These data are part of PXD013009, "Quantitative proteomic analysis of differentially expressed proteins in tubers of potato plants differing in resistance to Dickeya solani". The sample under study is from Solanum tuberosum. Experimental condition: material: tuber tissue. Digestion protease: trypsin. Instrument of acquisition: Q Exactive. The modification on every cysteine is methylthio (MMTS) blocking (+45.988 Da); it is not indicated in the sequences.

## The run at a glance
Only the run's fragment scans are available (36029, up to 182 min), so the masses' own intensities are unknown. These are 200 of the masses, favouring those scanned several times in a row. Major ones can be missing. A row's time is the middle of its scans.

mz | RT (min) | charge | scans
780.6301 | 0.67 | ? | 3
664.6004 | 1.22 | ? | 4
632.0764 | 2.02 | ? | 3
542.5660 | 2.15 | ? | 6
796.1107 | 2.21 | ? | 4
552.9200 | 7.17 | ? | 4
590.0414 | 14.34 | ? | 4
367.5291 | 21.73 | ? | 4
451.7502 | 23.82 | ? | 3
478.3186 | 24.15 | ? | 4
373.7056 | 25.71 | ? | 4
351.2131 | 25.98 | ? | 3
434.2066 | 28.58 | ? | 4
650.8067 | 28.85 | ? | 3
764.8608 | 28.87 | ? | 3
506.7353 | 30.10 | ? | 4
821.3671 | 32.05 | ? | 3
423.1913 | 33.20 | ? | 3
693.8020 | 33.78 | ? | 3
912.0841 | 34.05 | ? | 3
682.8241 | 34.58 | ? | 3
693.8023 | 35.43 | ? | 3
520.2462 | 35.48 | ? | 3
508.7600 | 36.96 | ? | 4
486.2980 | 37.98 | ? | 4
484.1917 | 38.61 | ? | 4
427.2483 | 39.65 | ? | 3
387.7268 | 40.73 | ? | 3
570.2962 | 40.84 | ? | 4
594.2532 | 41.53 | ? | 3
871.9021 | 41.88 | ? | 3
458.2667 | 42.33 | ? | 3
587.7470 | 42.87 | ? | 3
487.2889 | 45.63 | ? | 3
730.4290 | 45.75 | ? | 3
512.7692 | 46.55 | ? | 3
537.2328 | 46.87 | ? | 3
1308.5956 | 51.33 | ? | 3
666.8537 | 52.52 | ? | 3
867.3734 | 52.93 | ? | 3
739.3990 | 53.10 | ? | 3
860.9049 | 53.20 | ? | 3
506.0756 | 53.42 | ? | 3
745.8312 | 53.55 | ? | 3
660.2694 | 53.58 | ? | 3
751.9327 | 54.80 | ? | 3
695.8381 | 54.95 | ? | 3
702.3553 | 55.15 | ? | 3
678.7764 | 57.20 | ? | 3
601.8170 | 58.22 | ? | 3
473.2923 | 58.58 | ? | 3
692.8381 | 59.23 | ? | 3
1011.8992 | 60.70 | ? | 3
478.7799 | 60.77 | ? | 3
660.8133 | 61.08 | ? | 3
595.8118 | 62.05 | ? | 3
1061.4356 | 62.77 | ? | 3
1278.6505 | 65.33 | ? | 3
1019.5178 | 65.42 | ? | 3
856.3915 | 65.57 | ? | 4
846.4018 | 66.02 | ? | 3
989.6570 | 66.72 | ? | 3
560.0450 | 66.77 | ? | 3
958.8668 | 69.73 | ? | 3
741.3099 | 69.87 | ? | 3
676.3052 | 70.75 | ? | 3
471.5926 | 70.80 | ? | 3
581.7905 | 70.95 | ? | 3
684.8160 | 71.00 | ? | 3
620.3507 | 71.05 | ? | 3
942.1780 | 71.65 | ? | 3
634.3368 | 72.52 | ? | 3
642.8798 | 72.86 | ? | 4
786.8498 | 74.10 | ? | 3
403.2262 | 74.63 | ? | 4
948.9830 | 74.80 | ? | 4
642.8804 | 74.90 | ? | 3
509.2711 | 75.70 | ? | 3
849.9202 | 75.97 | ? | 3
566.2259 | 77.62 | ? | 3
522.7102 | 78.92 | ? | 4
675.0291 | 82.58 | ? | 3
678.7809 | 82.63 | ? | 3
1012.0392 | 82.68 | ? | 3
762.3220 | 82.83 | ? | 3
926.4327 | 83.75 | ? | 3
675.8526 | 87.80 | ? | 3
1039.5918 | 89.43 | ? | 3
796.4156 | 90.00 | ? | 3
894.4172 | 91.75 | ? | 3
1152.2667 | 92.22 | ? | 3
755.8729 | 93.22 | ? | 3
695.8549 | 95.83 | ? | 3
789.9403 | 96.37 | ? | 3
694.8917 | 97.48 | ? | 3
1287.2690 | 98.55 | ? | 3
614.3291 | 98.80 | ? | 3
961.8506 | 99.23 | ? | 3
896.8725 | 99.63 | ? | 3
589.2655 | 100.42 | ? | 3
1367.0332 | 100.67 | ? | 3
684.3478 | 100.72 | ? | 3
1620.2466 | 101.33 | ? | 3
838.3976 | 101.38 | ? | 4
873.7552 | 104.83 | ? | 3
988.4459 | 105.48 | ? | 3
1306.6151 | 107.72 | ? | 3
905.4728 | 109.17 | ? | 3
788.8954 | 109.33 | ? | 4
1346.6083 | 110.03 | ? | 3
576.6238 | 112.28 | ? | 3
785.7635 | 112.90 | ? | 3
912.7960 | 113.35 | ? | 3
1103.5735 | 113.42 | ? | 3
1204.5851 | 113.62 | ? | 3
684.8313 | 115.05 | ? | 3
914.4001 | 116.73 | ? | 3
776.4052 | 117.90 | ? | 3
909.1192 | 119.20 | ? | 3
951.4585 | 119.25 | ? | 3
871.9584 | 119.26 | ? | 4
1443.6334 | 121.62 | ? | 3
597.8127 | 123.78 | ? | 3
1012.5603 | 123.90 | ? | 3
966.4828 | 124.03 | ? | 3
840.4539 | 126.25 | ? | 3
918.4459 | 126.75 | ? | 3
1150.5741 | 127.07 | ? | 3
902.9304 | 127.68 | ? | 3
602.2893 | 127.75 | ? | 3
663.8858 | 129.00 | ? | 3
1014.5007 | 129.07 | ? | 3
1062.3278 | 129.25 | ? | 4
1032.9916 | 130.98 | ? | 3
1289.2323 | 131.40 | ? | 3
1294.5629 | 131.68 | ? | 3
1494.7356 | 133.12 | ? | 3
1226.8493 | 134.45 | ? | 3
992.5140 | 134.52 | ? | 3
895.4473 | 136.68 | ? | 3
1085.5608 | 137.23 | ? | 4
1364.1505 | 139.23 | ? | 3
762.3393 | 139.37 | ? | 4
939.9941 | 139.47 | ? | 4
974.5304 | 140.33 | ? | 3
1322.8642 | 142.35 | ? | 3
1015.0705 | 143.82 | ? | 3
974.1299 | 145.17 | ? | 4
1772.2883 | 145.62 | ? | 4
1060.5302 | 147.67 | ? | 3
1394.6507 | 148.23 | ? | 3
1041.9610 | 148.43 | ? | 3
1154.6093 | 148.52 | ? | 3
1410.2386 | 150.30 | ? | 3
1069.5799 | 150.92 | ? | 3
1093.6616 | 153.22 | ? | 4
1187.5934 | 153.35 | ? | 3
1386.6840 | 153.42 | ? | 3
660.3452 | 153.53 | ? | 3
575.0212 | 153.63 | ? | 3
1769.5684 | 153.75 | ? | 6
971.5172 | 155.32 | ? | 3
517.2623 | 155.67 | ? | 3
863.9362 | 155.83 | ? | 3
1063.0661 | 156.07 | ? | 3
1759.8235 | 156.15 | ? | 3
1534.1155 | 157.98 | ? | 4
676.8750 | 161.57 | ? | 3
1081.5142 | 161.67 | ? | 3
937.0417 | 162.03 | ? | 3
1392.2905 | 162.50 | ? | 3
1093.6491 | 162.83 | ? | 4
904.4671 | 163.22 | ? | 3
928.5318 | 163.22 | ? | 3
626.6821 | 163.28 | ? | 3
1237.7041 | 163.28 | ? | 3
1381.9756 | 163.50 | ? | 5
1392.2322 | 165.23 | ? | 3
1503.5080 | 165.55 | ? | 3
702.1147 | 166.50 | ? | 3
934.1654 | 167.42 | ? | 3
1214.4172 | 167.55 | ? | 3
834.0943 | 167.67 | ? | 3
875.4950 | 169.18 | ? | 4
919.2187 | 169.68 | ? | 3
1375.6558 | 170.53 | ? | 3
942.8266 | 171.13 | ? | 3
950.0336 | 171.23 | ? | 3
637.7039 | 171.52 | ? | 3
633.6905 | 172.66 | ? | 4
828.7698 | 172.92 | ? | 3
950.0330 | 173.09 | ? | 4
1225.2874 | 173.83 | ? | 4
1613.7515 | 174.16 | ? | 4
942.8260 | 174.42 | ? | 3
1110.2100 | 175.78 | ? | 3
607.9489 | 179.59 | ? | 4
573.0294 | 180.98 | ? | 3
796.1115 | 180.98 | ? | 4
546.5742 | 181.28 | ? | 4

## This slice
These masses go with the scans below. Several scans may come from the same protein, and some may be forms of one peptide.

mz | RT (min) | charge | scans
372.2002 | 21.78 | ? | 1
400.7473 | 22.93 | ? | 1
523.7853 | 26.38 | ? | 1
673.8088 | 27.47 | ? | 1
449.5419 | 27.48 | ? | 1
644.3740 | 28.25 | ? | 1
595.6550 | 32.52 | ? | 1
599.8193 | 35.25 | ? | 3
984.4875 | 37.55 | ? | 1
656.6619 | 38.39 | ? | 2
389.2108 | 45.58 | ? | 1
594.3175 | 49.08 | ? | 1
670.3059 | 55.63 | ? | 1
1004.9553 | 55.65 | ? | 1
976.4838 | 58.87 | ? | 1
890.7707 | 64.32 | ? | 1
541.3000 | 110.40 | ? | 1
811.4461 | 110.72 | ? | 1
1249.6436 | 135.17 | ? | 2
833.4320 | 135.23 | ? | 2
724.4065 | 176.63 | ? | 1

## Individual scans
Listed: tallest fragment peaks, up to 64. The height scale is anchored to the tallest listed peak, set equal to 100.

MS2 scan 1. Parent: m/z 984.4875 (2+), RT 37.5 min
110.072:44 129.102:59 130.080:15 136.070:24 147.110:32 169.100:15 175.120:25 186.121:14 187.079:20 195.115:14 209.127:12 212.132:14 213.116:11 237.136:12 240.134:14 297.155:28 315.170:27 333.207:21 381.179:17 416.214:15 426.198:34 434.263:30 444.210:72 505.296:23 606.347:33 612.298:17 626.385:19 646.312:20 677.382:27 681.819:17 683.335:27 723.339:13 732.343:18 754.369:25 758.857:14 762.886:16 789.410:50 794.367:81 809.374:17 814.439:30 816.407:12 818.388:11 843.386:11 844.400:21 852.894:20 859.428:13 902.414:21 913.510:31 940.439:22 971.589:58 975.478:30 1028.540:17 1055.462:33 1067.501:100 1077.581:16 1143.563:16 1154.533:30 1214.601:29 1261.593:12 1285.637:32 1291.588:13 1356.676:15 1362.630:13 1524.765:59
Proposed sequence: KGEEPAAAADDVHATATSVK, 0.99
Protein: Plasma membrane polypeptide (LOC102600937, M1ASR2)
Annotation:
ion	m/z
H immonium	110.072
y1-H2O	129.102
y1	147.110
b2-NH3	169.100
b2	186.121
int(VH)	237.136
int(PAA)	240.134
b3-H2O	297.155
b3	315.170
a4	416.214
b4-H2O	426.198
y4	434.263
b4	444.210
y5	505.296
y6	606.347
b6	612.298
y7	677.382
b14++	681.819
b7	683.335
b15-H2O++	723.339
b15++	732.343
b8	754.369
b16-H2O++	758.857
y16++	762.886
b17-H2O++	809.374
y8	814.439
b17++	818.388
b18-H2O++	852.894
y9	913.510
b10	940.439
precursor-H2O++	975.478
y10	1028.540
b11	1055.462
y11	1143.563
b12	1154.533
y12	1214.601
y13	1285.637
b13	1291.588
y14	1356.676
b14	1362.630
y16	1524.765

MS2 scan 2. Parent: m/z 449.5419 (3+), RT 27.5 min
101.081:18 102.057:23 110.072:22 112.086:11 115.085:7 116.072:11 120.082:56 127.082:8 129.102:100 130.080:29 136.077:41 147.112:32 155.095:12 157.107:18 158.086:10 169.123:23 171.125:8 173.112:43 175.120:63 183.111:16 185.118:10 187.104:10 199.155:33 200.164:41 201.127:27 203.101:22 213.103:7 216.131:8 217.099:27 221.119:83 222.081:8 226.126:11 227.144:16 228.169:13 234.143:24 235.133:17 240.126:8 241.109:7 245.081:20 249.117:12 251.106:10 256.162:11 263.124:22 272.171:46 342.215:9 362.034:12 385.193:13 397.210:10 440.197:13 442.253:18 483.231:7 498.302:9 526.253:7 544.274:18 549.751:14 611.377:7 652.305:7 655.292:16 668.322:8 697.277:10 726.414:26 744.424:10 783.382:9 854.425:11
Proposed sequence: TFDEAKEEYSK, 0.99
Protein: Plasma membrane polypeptide (LOC102600937, M1ASR2)
Annotation:
ion	m/z
F immonium	120.082
y1-H2O	129.102
Y immonium	136.077
y1	147.112
y2-H2O	216.131
y2	234.143
y3	397.210
y8-H2O++	483.231
y4	526.253
y9++	549.751
y5	655.292
y6	783.382
y7	854.425

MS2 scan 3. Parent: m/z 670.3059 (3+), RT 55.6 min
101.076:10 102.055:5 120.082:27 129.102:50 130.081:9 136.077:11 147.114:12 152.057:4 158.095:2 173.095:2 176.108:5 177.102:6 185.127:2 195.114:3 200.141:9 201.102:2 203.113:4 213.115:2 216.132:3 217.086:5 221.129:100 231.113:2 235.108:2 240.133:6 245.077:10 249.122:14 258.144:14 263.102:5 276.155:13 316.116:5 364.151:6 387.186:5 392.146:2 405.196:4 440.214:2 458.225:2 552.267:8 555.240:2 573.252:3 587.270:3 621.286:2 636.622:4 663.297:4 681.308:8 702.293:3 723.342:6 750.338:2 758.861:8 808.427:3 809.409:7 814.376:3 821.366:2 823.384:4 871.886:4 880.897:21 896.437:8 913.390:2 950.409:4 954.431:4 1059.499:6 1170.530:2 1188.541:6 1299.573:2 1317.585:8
Relative to scan 2, the neutral mass is about 662.29 Da heavier. Recurring here: that scan's y1. Moved by the same mass, divided by the ion's charge: that scan's y2 to 896.437 (y7 here), y3 to 1059.499 (y8 here), y4 to 1188.541 (y9 here), y5 to 1317.585 (y10 here), y9++ to 880.897 (y14++ here).
Proposed sequence: TFDEAKEEYSKEFEEK, 0.99
Protein: Plasma membrane polypeptide (LOC102600937, M1ASR2)
Annotation:
ion	m/z
E immonium	102.055
F immonium	120.082
y1-H2O	129.102
Y immonium	136.077
y1	147.114
int(AK)	200.141
int(SK)	216.132
a2	221.129
b2-H2O	231.113
int(FD-CO)	235.108
int(DE)	245.077
b2	249.122
y2-H2O	258.144
int(FD)	263.102
y2	276.155
int(DEA)	316.116
b3	364.151
y3-H2O	387.186
int(FDE)	392.146
y3	405.196
int(EAKE)	458.225
y4	552.267
y15+++	636.622
y5-H2O	663.297
y5	681.308
y11++	723.342
y12++	758.861
y6	809.409
y13-H2O++	814.376
b7	821.366
y13++	823.384
y14-H2O++	871.886
y14++	880.897
y7	896.437
b8	950.409
y15++	954.431
y8	1059.499
y9-H2O	1170.530
y9	1188.541
y10-H2O	1299.573
y10	1317.585

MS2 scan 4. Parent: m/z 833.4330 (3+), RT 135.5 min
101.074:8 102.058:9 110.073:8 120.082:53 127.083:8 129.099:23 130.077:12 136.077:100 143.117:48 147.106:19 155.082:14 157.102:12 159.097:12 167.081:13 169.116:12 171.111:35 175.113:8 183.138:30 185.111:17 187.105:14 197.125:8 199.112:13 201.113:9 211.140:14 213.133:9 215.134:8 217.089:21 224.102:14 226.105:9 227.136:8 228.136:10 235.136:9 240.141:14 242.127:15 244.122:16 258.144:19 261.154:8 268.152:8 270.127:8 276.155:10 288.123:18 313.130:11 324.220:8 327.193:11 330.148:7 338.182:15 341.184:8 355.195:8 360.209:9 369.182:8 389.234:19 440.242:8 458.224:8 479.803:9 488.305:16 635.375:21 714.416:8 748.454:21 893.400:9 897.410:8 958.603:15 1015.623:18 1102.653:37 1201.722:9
Proposed sequence: AVSEASSNFGPSYVSGPILFVLEK, 0.99
Protein: Plasma membrane polypeptide (LOC102600937, M1ASR2)
Annotation:
ion	m/z
F immonium	120.082
Y immonium	136.077
a2	143.117
int(GP)	155.082
b2	171.111
b3	258.144
y2	276.155
int(VSGP)	341.184
int(SGPI)	355.195
b4-H2O	369.182
y3	389.234
b5	458.224
y8++	479.803
y4	488.305
y5	635.375
y6	748.454
b9	893.400
y8	958.603
y9	1015.623
y10	1102.653
y11	1201.722

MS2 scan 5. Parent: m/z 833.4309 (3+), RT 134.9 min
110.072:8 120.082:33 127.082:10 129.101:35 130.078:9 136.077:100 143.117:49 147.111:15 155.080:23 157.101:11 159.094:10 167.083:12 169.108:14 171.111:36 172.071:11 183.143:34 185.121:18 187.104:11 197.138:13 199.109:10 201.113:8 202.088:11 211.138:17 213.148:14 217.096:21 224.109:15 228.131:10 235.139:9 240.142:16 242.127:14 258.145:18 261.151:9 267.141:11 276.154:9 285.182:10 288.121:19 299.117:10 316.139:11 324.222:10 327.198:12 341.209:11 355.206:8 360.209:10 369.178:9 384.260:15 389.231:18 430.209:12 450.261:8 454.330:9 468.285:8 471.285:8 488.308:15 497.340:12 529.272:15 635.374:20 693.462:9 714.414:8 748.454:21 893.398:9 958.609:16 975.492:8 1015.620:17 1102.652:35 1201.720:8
The same precursor as scan 4. Recurring here: that scan's y2, y4, y5, y6, y8, y9, y10 and y11.
Proposed sequence: AVSEASSNFGPSYVSGPILFVLEK, 0.99
Protein: Plasma membrane polypeptide (LOC102600937, M1ASR2)
Annotation:
ion	m/z
F immonium	120.082
y1-H2O	129.101
Y immonium	136.077
a2	143.117
y1	147.111
int(GP)	155.080
b2	171.111
b3	258.145
y2	276.154
int(SEA)	288.121
b4-H2O	369.178
y4-NH3	471.285
y4	488.308
y5	635.374
y6	748.454
b9	893.398
y8	958.609
y9	1015.620
y10	1102.652
y11	1201.720

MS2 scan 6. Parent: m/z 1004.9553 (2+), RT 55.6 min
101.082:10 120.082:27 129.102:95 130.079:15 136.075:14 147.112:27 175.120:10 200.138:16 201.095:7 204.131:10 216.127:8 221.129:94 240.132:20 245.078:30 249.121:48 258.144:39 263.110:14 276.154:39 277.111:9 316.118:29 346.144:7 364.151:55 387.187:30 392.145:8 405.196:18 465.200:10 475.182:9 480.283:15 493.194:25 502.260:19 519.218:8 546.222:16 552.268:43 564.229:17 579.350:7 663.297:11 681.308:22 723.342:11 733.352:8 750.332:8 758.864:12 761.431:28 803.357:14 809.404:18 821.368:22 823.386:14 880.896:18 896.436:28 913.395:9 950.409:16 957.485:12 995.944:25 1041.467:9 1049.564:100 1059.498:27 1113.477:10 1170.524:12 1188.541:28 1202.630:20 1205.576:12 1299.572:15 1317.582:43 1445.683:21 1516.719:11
The same neutral mass as scan 3, at another charge and at about the same time. Shared peaks include that scan's y7, y8, y9, y10, y11++, y12++, y13++ and y14++.
Proposed sequence: TFDEAKEEYSKEFEEK, 0.99
Protein: Plasma membrane polypeptide (LOC102600937, M1ASR2)
Annotation:
ion	m/z
F immonium	120.082
y1-H2O	129.102
Y immonium	136.075
y1	147.112
int(AK)	200.138
a2	221.129
int(DE)	245.078
b2	249.121
y2-H2O	258.144
y2	276.154
b3-H2O	346.144
b3	364.151
y3-H2O	387.187
int(FDE)	392.145
y3	405.196
a4	465.200
b4-H2O	475.182
b4	493.194
b5-H2O	546.222
y4	552.268
b5	564.229
y5-H2O	663.297
y5	681.308
y11++	723.342
y12++	758.864
b7-H2O	803.357
y6	809.404
b7	821.368
y13++	823.386
y14++	880.896
y7	896.436
b8	950.409
precursor-H2O++	995.944
y8	1059.498
b9	1113.477
y9-H2O	1170.524
y9	1188.541
y10-H2O	1299.572
y10	1317.582
y11	1445.683
y12	1516.719

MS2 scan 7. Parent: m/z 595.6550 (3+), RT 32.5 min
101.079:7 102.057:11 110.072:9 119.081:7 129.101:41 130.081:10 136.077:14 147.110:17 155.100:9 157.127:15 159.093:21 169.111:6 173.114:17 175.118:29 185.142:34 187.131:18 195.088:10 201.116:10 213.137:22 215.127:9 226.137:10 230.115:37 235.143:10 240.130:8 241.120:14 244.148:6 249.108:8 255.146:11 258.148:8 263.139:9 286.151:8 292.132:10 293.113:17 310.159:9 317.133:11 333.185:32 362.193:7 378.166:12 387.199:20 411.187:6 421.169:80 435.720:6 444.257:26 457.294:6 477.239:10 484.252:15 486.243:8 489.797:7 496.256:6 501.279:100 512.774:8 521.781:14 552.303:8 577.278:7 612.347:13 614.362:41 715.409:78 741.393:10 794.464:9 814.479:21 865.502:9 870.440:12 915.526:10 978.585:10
Proposed sequence: TREPKEETVTLGPATR, 0.99
Protein: 40S ribosomal protein S14 (KY290_006021, A0ABQ7WHP8)
Annotation:
ion	m/z
E immonium	102.057
y1	175.118
b6-H2O++	362.193
b3	387.199
b7++	435.720
y4	444.257
b8-H2O++	477.239
b4	484.252
b8++	486.243
y5	501.279
b5	612.347
y6	614.362
y7	715.409
b6	741.393
y8	814.479
b7	870.440
y9	915.526

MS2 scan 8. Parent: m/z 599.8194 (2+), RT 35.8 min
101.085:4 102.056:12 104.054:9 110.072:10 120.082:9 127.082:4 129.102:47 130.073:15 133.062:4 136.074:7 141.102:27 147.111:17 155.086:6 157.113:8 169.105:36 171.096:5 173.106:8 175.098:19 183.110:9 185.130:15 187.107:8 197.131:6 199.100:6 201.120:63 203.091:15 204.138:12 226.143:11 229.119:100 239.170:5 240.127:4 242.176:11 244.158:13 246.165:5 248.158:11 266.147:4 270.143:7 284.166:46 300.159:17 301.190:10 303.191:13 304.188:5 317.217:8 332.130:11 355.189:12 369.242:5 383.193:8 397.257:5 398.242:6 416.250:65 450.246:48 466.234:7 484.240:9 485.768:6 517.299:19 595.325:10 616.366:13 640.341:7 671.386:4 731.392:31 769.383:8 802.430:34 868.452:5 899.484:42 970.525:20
Proposed sequence: VEAPADVTPATK, 0.99
Protein: Plasma membrane polypeptide (LOC102600937, M1ASR2)
Annotation:
ion	m/z
E immonium	102.056
y1-H2O	129.102
y1	147.111
a2	201.120
b2	229.119
y2	248.158
int(TPA)	270.143
b3	300.159
y3-H2O	301.190
int(PADV)	383.193
y4-H2O	398.242
y4	416.250
y9++	450.246
int(PADVT)	484.240
y10++	485.768
y5	517.299
y6	616.366
y7	731.392
y8	802.430
y9	899.484
y10	970.525

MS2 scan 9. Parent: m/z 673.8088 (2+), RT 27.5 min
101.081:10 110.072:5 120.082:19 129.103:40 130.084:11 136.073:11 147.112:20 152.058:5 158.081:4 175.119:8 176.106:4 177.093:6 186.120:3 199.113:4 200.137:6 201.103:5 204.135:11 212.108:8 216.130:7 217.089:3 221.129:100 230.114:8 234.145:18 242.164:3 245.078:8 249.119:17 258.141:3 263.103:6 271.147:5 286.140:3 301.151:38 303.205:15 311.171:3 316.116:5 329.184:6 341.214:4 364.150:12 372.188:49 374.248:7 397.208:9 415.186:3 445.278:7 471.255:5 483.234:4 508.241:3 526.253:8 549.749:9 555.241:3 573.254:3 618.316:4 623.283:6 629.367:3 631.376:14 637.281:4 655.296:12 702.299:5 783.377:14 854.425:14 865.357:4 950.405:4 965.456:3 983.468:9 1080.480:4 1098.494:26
The same neutral mass as scan 2, at another charge and at about the same time. The peaks in common include that scan's y1, y2, y3, y4, y5, y6, y7 and y9++.
Proposed sequence: TFDEAKEEYSK, 0.99
Protein: Plasma membrane polypeptide (LOC102600937, M1ASR2)
Annotation:
ion	m/z
F immonium	120.082
y1-H2O	129.103
y1-NH3	130.084
Y immonium	136.073
y1	147.112
int(AK)	200.137
a2	221.129
y2	234.145
int(DE)	245.078
b2	249.119
int(FD)	263.103
int(EAK-H2O)	311.171
int(DEA)	316.116
int(EAK)	329.184
b3	364.150
y3	397.208
y8-H2O++	483.234
y4-H2O	508.241
y4	526.253
y9++	549.749
y10++	623.283
y5-H2O	637.281
y5	655.296
y6	783.377
y7	854.425
b8	950.405
y8-H2O	965.456
y8	983.468
y9-H2O	1080.480
y9	1098.494

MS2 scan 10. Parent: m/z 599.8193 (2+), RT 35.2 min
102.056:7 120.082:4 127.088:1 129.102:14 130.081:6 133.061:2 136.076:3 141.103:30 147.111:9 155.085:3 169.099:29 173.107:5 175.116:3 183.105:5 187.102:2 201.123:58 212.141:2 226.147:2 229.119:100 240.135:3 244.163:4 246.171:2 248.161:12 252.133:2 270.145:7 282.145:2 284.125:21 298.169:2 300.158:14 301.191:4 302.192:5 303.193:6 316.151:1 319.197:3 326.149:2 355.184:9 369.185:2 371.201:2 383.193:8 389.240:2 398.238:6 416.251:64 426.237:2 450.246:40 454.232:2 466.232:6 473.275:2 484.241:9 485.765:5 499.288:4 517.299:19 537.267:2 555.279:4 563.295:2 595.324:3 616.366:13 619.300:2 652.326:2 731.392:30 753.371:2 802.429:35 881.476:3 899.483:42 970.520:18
The same precursor as scan 8. Shared peaks include scan 8's y5, y6, y7, y8, y9, y9++, y10 and y10++.
Proposed sequence: VEAPADVTPATK, 0.99
Protein: Plasma membrane polypeptide (LOC102600937, M1ASR2)
Annotation:
ion	m/z
E immonium	102.056
y1-H2O	129.102
y1	147.111
a2	201.123
b2	229.119
int(APA)	240.135
y2	248.161
int(TPA-H2O)	252.133
int(TPA)	270.145
b3-H2O	282.145
int(PAD)	284.125
b3	300.158
int(DVT)	316.151
y3	319.197
int(PADV)	383.193
y4-H2O	398.238
y4	416.251
y9++	450.246
int(PADVT)	484.241
y10++	485.765
y5-H2O	499.288
y5	517.299
y6	616.366
y7	731.392
y8	802.429
y9-H2O	881.476
y9	899.483
y10	970.520

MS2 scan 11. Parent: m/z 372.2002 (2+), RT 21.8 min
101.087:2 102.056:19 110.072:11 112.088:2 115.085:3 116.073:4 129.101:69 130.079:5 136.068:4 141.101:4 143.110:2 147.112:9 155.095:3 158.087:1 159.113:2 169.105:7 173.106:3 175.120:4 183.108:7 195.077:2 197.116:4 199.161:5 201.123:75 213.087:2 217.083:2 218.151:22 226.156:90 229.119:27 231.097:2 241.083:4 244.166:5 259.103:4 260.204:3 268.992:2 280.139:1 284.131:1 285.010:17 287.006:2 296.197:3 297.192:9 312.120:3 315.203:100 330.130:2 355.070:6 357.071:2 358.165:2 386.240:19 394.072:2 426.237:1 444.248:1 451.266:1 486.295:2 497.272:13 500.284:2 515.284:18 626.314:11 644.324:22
Proposed sequence: VEEAPKA, 0.98
Protein: Plasma membrane polypeptide (LOC102600937, M1ASR2)
Annotation:
ion	m/z
E immonium	102.056
a2	201.123
y2	218.151
int(PK)	226.156
b2	229.119
y3-H2O	297.192
int(EEA-H2O)	312.120
y3	315.203
int(EEA)	330.130
b3	358.165
y4	386.240
int(EAPK)	426.237
y5-H2O	497.272
y5	515.284
y6-H2O	626.314
y6	644.324

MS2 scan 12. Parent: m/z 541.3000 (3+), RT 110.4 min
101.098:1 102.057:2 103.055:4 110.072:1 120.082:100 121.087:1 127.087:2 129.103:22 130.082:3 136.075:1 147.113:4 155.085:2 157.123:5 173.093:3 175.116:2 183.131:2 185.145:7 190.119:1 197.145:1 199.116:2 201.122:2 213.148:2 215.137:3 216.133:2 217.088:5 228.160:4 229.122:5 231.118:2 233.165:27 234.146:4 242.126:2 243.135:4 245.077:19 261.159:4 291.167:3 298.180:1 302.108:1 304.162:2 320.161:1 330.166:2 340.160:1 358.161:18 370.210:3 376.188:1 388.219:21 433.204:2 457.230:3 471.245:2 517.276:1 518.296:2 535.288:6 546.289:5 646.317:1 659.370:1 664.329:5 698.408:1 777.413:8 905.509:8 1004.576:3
Proposed sequence: FLDELVKIEFPGSK, 0.99
Protein: Plasma membrane polypeptide (LOC102600937, M1ASR2)
Annotation:
ion	m/z
F immonium	120.082
F immonium isotope	121.087
y1-H2O	129.103
y1	147.113
int(EL-CO)	215.137
y2-H2O	216.133
a2	233.165
y2	234.146
int(EL)	243.135
int(DE)	245.077
b2	261.159
y3	291.167
int(LDE)	358.161
y4-H2O	370.210
b3	376.188
y4	388.219
int(DELV)	457.230
int(LDEL)	471.245
y5-H2O	517.276
int(KIEF)	518.296
y5	535.288
y6-H2O	646.317
y6	664.329
y7	777.413
y8	905.509
y9	1004.576

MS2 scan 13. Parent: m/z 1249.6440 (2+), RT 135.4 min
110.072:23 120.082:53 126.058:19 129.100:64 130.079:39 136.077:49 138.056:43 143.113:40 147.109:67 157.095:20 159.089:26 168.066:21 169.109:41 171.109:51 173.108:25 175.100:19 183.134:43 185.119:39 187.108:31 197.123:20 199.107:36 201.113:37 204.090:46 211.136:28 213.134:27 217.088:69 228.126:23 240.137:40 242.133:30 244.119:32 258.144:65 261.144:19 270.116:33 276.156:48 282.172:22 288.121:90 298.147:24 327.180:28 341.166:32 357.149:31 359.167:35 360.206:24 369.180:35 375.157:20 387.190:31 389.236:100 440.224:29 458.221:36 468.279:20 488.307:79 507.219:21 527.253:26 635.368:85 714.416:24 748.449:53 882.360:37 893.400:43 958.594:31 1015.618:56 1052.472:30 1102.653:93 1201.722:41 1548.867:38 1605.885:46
The same neutral mass as scan 5, at another charge. Recurring here: that scan's y2, y4, y5, y6, y8, y9, y10 and y11.
Proposed sequence: AVSEASSNFGPSYVSGPILFVLEK, 0.99
Protein: Plasma membrane polypeptide (LOC102600937, M1ASR2)
Annotation:
ion	m/z
F immonium	120.082
Y immonium	136.077
int(VS)	187.108
b3-H2O	240.137
b3	258.144
y2	276.156
int(SEA)	288.121
b4-H2O	369.180
b4	387.190
y3	389.236
b5	458.221
y4	488.307
b6-H2O	527.253
y5	635.368
y6	748.449
b9	893.400
y8	958.594
y9	1015.618
y10	1102.653
y11	1201.722
y14	1548.867
y15	1605.885

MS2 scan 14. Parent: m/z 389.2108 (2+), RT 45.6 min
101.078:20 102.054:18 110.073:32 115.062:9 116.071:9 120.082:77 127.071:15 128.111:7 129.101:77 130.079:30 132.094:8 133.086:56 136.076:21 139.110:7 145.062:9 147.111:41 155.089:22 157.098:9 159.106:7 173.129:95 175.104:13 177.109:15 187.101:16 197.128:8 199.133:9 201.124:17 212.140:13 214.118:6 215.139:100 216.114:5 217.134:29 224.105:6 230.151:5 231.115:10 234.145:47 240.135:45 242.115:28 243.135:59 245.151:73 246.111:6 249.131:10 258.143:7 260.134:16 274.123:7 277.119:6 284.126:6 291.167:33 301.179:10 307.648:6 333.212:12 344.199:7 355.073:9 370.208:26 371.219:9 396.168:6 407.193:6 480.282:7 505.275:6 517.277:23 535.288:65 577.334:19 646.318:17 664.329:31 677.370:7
Relative to scan 12, this peptide measures about 844.47 Da lighter. The peaks in common include that scan's y1, y2, y3, y5 and y6.
Proposed sequence: IEFPGSK, 0.70
Protein: Plasma membrane polypeptide (LOC102600937, M1ASR2), if the peptide is right
Annotation:
ion	m/z
E immonium	102.054
F immonium	120.082
y1-H2O	129.101
y1	147.111
a2	215.139
int(PGS-H2O)	224.105
y2	234.145
int(PGS)	242.115
b2	243.135
y3	291.167
y4-H2O	370.208
y5-H2O	517.277
y5	535.288
y6-H2O	646.318
y6	664.329

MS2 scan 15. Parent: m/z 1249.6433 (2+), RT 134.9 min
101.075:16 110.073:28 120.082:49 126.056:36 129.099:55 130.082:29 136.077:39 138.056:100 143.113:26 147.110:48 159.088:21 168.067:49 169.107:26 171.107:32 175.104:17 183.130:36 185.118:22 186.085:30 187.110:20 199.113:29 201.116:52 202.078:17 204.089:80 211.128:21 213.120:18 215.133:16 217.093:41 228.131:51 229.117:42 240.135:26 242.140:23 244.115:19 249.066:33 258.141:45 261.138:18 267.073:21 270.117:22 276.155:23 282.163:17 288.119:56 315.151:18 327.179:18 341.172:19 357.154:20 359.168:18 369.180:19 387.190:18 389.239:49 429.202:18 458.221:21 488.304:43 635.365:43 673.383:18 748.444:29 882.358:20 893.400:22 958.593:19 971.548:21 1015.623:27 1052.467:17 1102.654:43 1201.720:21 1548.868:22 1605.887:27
The same neutral mass as scan 5, in a different charge state and at about the same time. Recurring here: scan 5's y1, y2, y4, y5, y8, y9, y10 and y11.
Proposed sequence: AVSEASSNFGPSYVSGPILFVLEK, 0.99
Protein: Plasma membrane polypeptide (LOC102600937, M1ASR2)
Annotation:
ion	m/z
F immonium	120.082
Y immonium	136.077
y1	147.110
b3-H2O	240.135
b3	258.141
y2	276.155
int(SEA)	288.119
b4-H2O	369.180
b4	387.190
y3	389.239
b5	458.221
y4	488.304
y5	635.365
b9	893.400
y8	958.593
y9	1015.623
y10	1102.654
y11	1201.720
y14	1548.868
y15	1605.887

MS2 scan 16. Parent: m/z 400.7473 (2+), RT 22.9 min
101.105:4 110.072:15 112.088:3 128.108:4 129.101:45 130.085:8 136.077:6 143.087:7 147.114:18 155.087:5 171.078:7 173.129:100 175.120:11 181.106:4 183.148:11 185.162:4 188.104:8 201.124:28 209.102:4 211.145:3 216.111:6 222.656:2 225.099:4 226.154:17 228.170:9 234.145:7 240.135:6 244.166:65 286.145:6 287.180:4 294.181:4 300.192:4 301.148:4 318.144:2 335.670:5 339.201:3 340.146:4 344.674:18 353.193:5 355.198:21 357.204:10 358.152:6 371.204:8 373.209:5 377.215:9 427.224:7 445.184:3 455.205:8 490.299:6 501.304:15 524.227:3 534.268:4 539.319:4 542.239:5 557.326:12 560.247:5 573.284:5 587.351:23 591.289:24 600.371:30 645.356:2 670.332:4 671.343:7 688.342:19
Proposed sequence: SLVKEPK, 0.98
Protein: a variant or close relative of Plasma membrane polypeptide (LOC102600937, M1ASR2)
Annotation:
ion	m/z
y1-NH3	130.085
y1	147.114
a2	173.129
b2	201.124
y2-H2O	226.154
int(VK)	228.170
y2	244.166
b3	300.192
y3-H2O	355.198
y3	373.209
y4	501.304
b5-H2O	539.319
b5	557.326
y5	600.371

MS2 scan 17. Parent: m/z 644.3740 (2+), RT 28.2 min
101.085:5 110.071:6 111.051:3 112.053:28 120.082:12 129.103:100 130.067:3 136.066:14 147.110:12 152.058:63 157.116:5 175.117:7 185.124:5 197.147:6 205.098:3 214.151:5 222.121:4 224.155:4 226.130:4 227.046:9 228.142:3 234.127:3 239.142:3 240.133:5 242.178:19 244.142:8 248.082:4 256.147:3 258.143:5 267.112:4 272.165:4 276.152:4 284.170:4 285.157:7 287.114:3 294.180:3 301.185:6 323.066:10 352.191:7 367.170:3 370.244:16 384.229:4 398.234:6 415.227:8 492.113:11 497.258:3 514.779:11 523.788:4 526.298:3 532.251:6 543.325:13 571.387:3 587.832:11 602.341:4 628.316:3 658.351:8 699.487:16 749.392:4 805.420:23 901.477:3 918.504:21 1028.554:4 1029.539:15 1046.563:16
Proposed sequence: IKQIFDKNGPK, 0.99
Protein: Plasma membrane polypeptide (LOC102600937, M1ASR2)
Annotation:
ion	m/z
F immonium	120.082
y1-H2O	129.103
y5++	272.165
y3	301.185
b3	370.244
y4	415.227
y9-H2O++	514.779
y9++	523.788
y5-NH3	526.298
y5	543.325
y10++	587.832
y6	658.351
y7	805.420
y8-NH3	901.477
y8	918.504
y9-H2O	1028.554
y9-NH3	1029.539
y9	1046.563

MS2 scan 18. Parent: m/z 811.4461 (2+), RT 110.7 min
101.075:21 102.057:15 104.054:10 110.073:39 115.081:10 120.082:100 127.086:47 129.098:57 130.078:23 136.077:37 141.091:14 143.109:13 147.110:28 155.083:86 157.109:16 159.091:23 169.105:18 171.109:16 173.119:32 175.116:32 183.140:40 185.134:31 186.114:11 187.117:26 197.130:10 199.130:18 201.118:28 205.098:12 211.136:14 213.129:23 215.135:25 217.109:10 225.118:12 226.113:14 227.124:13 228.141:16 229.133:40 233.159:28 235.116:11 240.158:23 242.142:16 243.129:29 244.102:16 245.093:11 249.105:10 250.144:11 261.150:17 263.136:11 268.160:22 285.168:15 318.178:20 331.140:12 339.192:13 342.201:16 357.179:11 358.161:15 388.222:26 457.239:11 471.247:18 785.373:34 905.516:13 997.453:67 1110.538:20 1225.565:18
Proposed sequence: FLDELVKIEFPGSK, 0.60
Protein: Plasma membrane polypeptide (LOC102600937, M1ASR2), if the peptide is right
Annotation:
ion	m/z
F immonium	120.082
y4	388.222
y8	905.516
Looks chimeric with: GPIQDLPDYNWFR, charge 2, m/z 810.90; its peaks: b2 155.083, y5 785.373, y7 997.453, y8 1110.538, y9 1225.565

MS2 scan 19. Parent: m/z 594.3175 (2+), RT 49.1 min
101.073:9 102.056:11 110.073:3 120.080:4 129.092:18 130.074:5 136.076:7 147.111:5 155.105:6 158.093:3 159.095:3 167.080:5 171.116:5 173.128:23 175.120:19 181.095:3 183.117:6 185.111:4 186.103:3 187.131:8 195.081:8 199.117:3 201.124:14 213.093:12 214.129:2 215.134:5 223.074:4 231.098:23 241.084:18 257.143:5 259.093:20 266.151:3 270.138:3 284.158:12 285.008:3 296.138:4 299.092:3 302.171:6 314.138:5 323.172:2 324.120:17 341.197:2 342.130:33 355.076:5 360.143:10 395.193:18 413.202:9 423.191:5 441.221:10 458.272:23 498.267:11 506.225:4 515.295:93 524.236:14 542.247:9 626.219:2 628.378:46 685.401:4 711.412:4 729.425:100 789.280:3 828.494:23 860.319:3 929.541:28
Proposed sequence: EETVTLGPSVR, 0.99
Protein: a variant or close relative of 40S ribosomal protein S14 (KY290_006021, A0ABQ7WHP8)
Annotation:
ion	m/z
a1	102.056
y1-NH3	158.093
int(TV-CO)	173.128
y1	175.120
int(TV)	201.124
a2	231.098
b2-H2O	241.084
b2	259.093
int(PSV-H2O)	266.151
int(PSV)	284.158
int(TVT)	302.171
b3-H2O	342.130
b3	360.143
y4	458.272
y5-NH3	498.267
y5	515.295
b5-H2O	542.247
y6	628.378
y7-H2O	711.412
y7	729.425
y8	828.494
y9	929.541

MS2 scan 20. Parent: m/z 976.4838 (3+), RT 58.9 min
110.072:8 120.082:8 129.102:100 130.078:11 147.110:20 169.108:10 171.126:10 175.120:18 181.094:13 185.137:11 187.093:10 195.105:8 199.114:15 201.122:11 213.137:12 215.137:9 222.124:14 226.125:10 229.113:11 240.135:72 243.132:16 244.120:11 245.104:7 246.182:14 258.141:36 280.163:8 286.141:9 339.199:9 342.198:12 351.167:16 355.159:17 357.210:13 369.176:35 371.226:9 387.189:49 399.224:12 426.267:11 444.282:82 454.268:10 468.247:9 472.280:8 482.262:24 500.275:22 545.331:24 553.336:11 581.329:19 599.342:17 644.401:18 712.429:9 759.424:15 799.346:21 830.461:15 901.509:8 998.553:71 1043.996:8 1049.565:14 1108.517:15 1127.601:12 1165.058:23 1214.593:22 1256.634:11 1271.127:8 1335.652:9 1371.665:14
Proposed sequence: EKEIVIEEAGESNKDEEPAADVTPTVK, 0.99
Protein: Plasma membrane polypeptide (LOC102600937, M1ASR2)
Annotation:
ion	m/z
y1-H2O	129.102
int(VT)	201.122
b2-H2O	240.135
y2	246.182
b2	258.141
int(ADV)	286.141
int(PAAD)	355.159
b3-H2O	369.176
b3	387.189
int(VTPT)	399.224
y4-H2O	426.267
y4	444.282
a4	472.280
b4-H2O	482.262
b4	500.275
y5	545.331
b5-H2O	581.329
b5	599.342
y6	644.401
b6	712.429
y7	759.424
y8	830.461
y9	901.509
y10	998.553
y20++	1043.996
y21++	1108.517
y11	1127.601
y22++	1165.058
y23++	1214.593
y12	1256.634
y24++	1271.127
y25++	1335.652
y13	1371.665

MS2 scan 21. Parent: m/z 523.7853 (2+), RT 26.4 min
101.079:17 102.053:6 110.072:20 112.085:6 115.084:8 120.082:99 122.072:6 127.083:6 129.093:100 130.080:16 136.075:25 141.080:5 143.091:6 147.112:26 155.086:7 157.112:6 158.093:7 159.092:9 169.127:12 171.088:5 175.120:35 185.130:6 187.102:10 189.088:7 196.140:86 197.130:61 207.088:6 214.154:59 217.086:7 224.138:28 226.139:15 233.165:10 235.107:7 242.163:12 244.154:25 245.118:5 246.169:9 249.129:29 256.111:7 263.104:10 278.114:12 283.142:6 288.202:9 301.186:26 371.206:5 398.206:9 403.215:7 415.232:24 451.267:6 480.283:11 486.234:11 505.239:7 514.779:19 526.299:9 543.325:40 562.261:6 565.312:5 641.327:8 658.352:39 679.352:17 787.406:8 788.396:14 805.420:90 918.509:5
Against scan 17, the neutral mass is about 241.18 Da lighter. Recurring here: scan 17's y3, y4, y5, y6, y7 and y8.
Proposed sequence: QIFDKNGPK, 0.99
Protein: Plasma membrane polypeptide (LOC102600937, M1ASR2)
Annotation:
ion	m/z
F immonium	120.082
y1	147.112
a2	214.154
b2-H2O	224.138
int(FD-CO)	235.107
int(FD)	263.104
y3	301.186
b3-H2O	371.206
y4-NH3	398.206
y7++	403.215
y4	415.232
b4-H2O	486.234
int(FDKN)	505.239
precursor-H2O++	514.779
y5-NH3	526.299
y5	543.325
y6-NH3	641.327
y6	658.352
y7-H2O	787.406
y7-NH3	788.396
y7	805.420
y8	918.509

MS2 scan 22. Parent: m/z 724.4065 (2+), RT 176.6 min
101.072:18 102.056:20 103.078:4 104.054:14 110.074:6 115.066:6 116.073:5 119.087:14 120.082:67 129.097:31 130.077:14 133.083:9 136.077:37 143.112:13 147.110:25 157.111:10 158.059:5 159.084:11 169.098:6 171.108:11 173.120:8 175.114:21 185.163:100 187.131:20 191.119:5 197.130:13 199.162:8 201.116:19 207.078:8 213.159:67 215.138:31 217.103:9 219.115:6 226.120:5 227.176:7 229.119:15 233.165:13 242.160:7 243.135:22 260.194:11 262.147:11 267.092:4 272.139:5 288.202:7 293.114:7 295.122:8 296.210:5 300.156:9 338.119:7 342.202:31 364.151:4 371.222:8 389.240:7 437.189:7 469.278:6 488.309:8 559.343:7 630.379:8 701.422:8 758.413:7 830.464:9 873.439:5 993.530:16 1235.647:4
Proposed sequence: VIEIYEAAAVEIK, 0.99
Protein: Plasma membrane polypeptide (LOC102600937, M1ASR2)
Annotation:
ion	m/z
E immonium	102.056
Y immonium	136.077
a2	185.163
b2	213.159
y2	260.194
int(AVE)	300.156
b3	342.202
int(YEA)	364.151
y3-H2O	371.222
y3	389.240
y4	488.309
y5	559.343
y6	630.379
y7	701.422
y8	830.464
y9	993.530
y11	1235.647

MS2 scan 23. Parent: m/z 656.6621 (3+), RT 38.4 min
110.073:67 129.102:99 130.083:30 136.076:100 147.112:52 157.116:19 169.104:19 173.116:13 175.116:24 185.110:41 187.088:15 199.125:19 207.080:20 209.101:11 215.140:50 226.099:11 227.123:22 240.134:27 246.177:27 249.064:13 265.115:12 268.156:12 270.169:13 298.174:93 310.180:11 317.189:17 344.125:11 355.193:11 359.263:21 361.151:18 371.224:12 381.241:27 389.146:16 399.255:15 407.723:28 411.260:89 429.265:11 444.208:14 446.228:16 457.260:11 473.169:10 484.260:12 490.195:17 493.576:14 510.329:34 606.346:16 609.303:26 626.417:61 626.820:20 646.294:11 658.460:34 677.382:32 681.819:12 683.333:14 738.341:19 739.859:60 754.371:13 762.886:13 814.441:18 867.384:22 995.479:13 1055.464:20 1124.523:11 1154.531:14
The same neutral mass as scan 1, in a different charge state. Shared peaks include scan 1's b11, b12, b14++, y1, y6, y7, y8 and y16++.
Proposed sequence: KGEEPAAAADDVHATATSVK, 0.90
Protein: Plasma membrane polypeptide (LOC102600937, M1ASR2)
Annotation:
ion	m/z
H immonium	110.073
y1-H2O	129.102
y1	147.112
int(PAA)	240.134
y2	246.177
y8++	407.723
b4	444.208
y9++	457.260
y6	606.346
b13++	646.294
y7	677.382
b14++	681.819
b7	683.333
b8	754.371
y16++	762.886
y8	814.441
b11	1055.464
b12	1154.531

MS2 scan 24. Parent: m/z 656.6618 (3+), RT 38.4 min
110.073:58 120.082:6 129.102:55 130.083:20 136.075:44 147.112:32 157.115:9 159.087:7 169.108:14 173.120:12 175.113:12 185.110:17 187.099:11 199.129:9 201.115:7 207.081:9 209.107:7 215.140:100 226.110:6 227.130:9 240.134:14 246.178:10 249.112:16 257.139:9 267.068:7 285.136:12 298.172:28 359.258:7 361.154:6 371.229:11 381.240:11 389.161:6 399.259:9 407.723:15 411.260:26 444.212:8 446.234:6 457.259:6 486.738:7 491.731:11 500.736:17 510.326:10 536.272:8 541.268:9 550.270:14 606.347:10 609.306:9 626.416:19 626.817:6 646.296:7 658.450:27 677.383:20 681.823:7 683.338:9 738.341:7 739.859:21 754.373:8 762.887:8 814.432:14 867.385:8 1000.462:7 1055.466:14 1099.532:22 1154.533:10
Same precursor as scan 23 and at about the same time. The peaks in common include that scan's y1, y2, y6, y7, y8, y8++, y9++ and y16++.
Proposed sequence: KGEEPAAAADDVHATATSVK, 0.99
Protein: Plasma membrane polypeptide (LOC102600937, M1ASR2)
Annotation:
ion	m/z
H immonium	110.073
y1-H2O	129.102
y1	147.112
int(PAA)	240.134
y2	246.178
y8++	407.723
b4	444.212
y9++	457.259
b5	541.268
y6	606.347
b13++	646.296
y7	677.383
b14++	681.823
b7	683.338
b8	754.373
y16++	762.887
y8	814.432
b11	1055.466
b12	1154.533

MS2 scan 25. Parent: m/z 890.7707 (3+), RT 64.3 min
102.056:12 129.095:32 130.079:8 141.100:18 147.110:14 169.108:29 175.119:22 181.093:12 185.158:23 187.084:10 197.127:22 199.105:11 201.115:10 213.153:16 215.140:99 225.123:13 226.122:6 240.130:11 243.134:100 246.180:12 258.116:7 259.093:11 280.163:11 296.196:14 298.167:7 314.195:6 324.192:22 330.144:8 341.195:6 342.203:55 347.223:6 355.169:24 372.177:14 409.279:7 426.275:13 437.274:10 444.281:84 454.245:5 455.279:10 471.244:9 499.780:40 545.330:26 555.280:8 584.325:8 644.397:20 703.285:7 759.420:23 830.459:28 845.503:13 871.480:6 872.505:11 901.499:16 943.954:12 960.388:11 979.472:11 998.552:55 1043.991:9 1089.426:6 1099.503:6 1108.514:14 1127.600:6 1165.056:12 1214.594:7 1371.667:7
Compared with scan 20, the neutral mass is about 257.14 Da lighter. The peaks in common include scan 20's y9, y10, y11, y13, y20++, y21++, y22++ and y23++. Shifted by that mass: scan 20's b4 to 243.134 (b2 here), b5 to 342.203 (b3 here).
Proposed sequence: EIVIEEAGESNKDEEPAADVTPTVK, 0.99
Protein: Plasma membrane polypeptide (LOC102600937, M1ASR2)
Annotation:
ion	m/z
a1	102.056
y1	147.110
a2	215.140
b2-H2O	225.123
b2	243.134
y2	246.180
int(EE)	259.093
b3-H2O	324.192
b3	342.203
int(IEE)	372.177
y4-H2O	426.275
b4-H2O	437.274
y4	444.281
int(VIEE)	471.244
y10++	499.780
y5	545.330
int(PAADVT)	555.280
b5	584.325
y6	644.397
y7	759.420
y8	830.459
y9	901.499
y18++	943.954
y19++	979.472
y10	998.552
y20++	1043.991
y21-H2O++	1099.503
y21++	1108.514
y11	1127.600
y22++	1165.056
y23++	1214.594
y13	1371.667

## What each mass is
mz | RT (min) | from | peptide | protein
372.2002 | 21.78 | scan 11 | VEEAPKA | Plasma membrane polypeptide (M1ASR2)
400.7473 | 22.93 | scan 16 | SLVKEPK | a variant or close relative of Plasma membrane polypeptide (M1ASR2)
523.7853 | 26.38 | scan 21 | QIFDKNGPK | Plasma membrane polypeptide (M1ASR2)
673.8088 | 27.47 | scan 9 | TFDEAKEEYSK | Plasma membrane polypeptide (M1ASR2)
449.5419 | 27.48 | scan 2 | TFDEAKEEYSK | Plasma membrane polypeptide (M1ASR2)
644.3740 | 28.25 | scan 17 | IKQIFDKNGPK | Plasma membrane polypeptide (M1ASR2)
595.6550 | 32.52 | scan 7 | TREPKEETVTLGPATR | 40S ribosomal protein S14 (A0ABQ7WHP8)
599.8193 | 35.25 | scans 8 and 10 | VEAPADVTPATK | Plasma membrane polypeptide (M1ASR2)
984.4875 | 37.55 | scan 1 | KGEEPAAAADDVHATATSVK | Plasma membrane polypeptide (M1ASR2)
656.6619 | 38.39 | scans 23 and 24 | KGEEPAAAADDVHATATSVK | Plasma membrane polypeptide (M1ASR2)
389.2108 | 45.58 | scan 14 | IEFPGSK (uncertain) | Plasma membrane polypeptide (M1ASR2), if the peptide is right
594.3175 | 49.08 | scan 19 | EETVTLGPSVR | a variant or close relative of 40S ribosomal protein S14 (A0ABQ7WHP8)
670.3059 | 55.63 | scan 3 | TFDEAKEEYSKEFEEK | Plasma membrane polypeptide (M1ASR2)
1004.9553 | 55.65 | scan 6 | TFDEAKEEYSKEFEEK | Plasma membrane polypeptide (M1ASR2)
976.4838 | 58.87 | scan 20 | EKEIVIEEAGESNKDEEPAADVTPTVK | Plasma membrane polypeptide (M1ASR2)
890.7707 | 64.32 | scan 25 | EIVIEEAGESNKDEEPAADVTPTVK | Plasma membrane polypeptide (M1ASR2)
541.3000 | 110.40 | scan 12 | FLDELVKIEFPGSK | Plasma membrane polypeptide (M1ASR2)
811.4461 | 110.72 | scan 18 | FLDELVKIEFPGSK (uncertain) | Plasma membrane polypeptide (M1ASR2), if the peptide is right
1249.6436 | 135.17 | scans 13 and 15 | AVSEASSNFGPSYVSGPILFVLEK | Plasma membrane polypeptide (M1ASR2)
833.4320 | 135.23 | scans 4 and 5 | AVSEASSNFGPSYVSGPILFVLEK | Plasma membrane polypeptide (M1ASR2)
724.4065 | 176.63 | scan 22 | VIEIYEAAAVEIK | Plasma membrane polypeptide (M1ASR2)

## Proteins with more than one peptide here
- Scans 1, 2, 3, 4, 5, 6, 8, 9, 10, 11, 12, 13, 15, 16, 17, 20, 21, 22, 23, 24 and 25: 13 peptides of Plasma membrane polypeptide (LOC102600937, M1ASR2) or of its close relatives. Scans 14 and 18 may belong here too.
- Scans 7 and 19: 2 peptides of 40S ribosomal protein S14 (KY290_006021, A0ABQ7WHP8) or of its close relatives.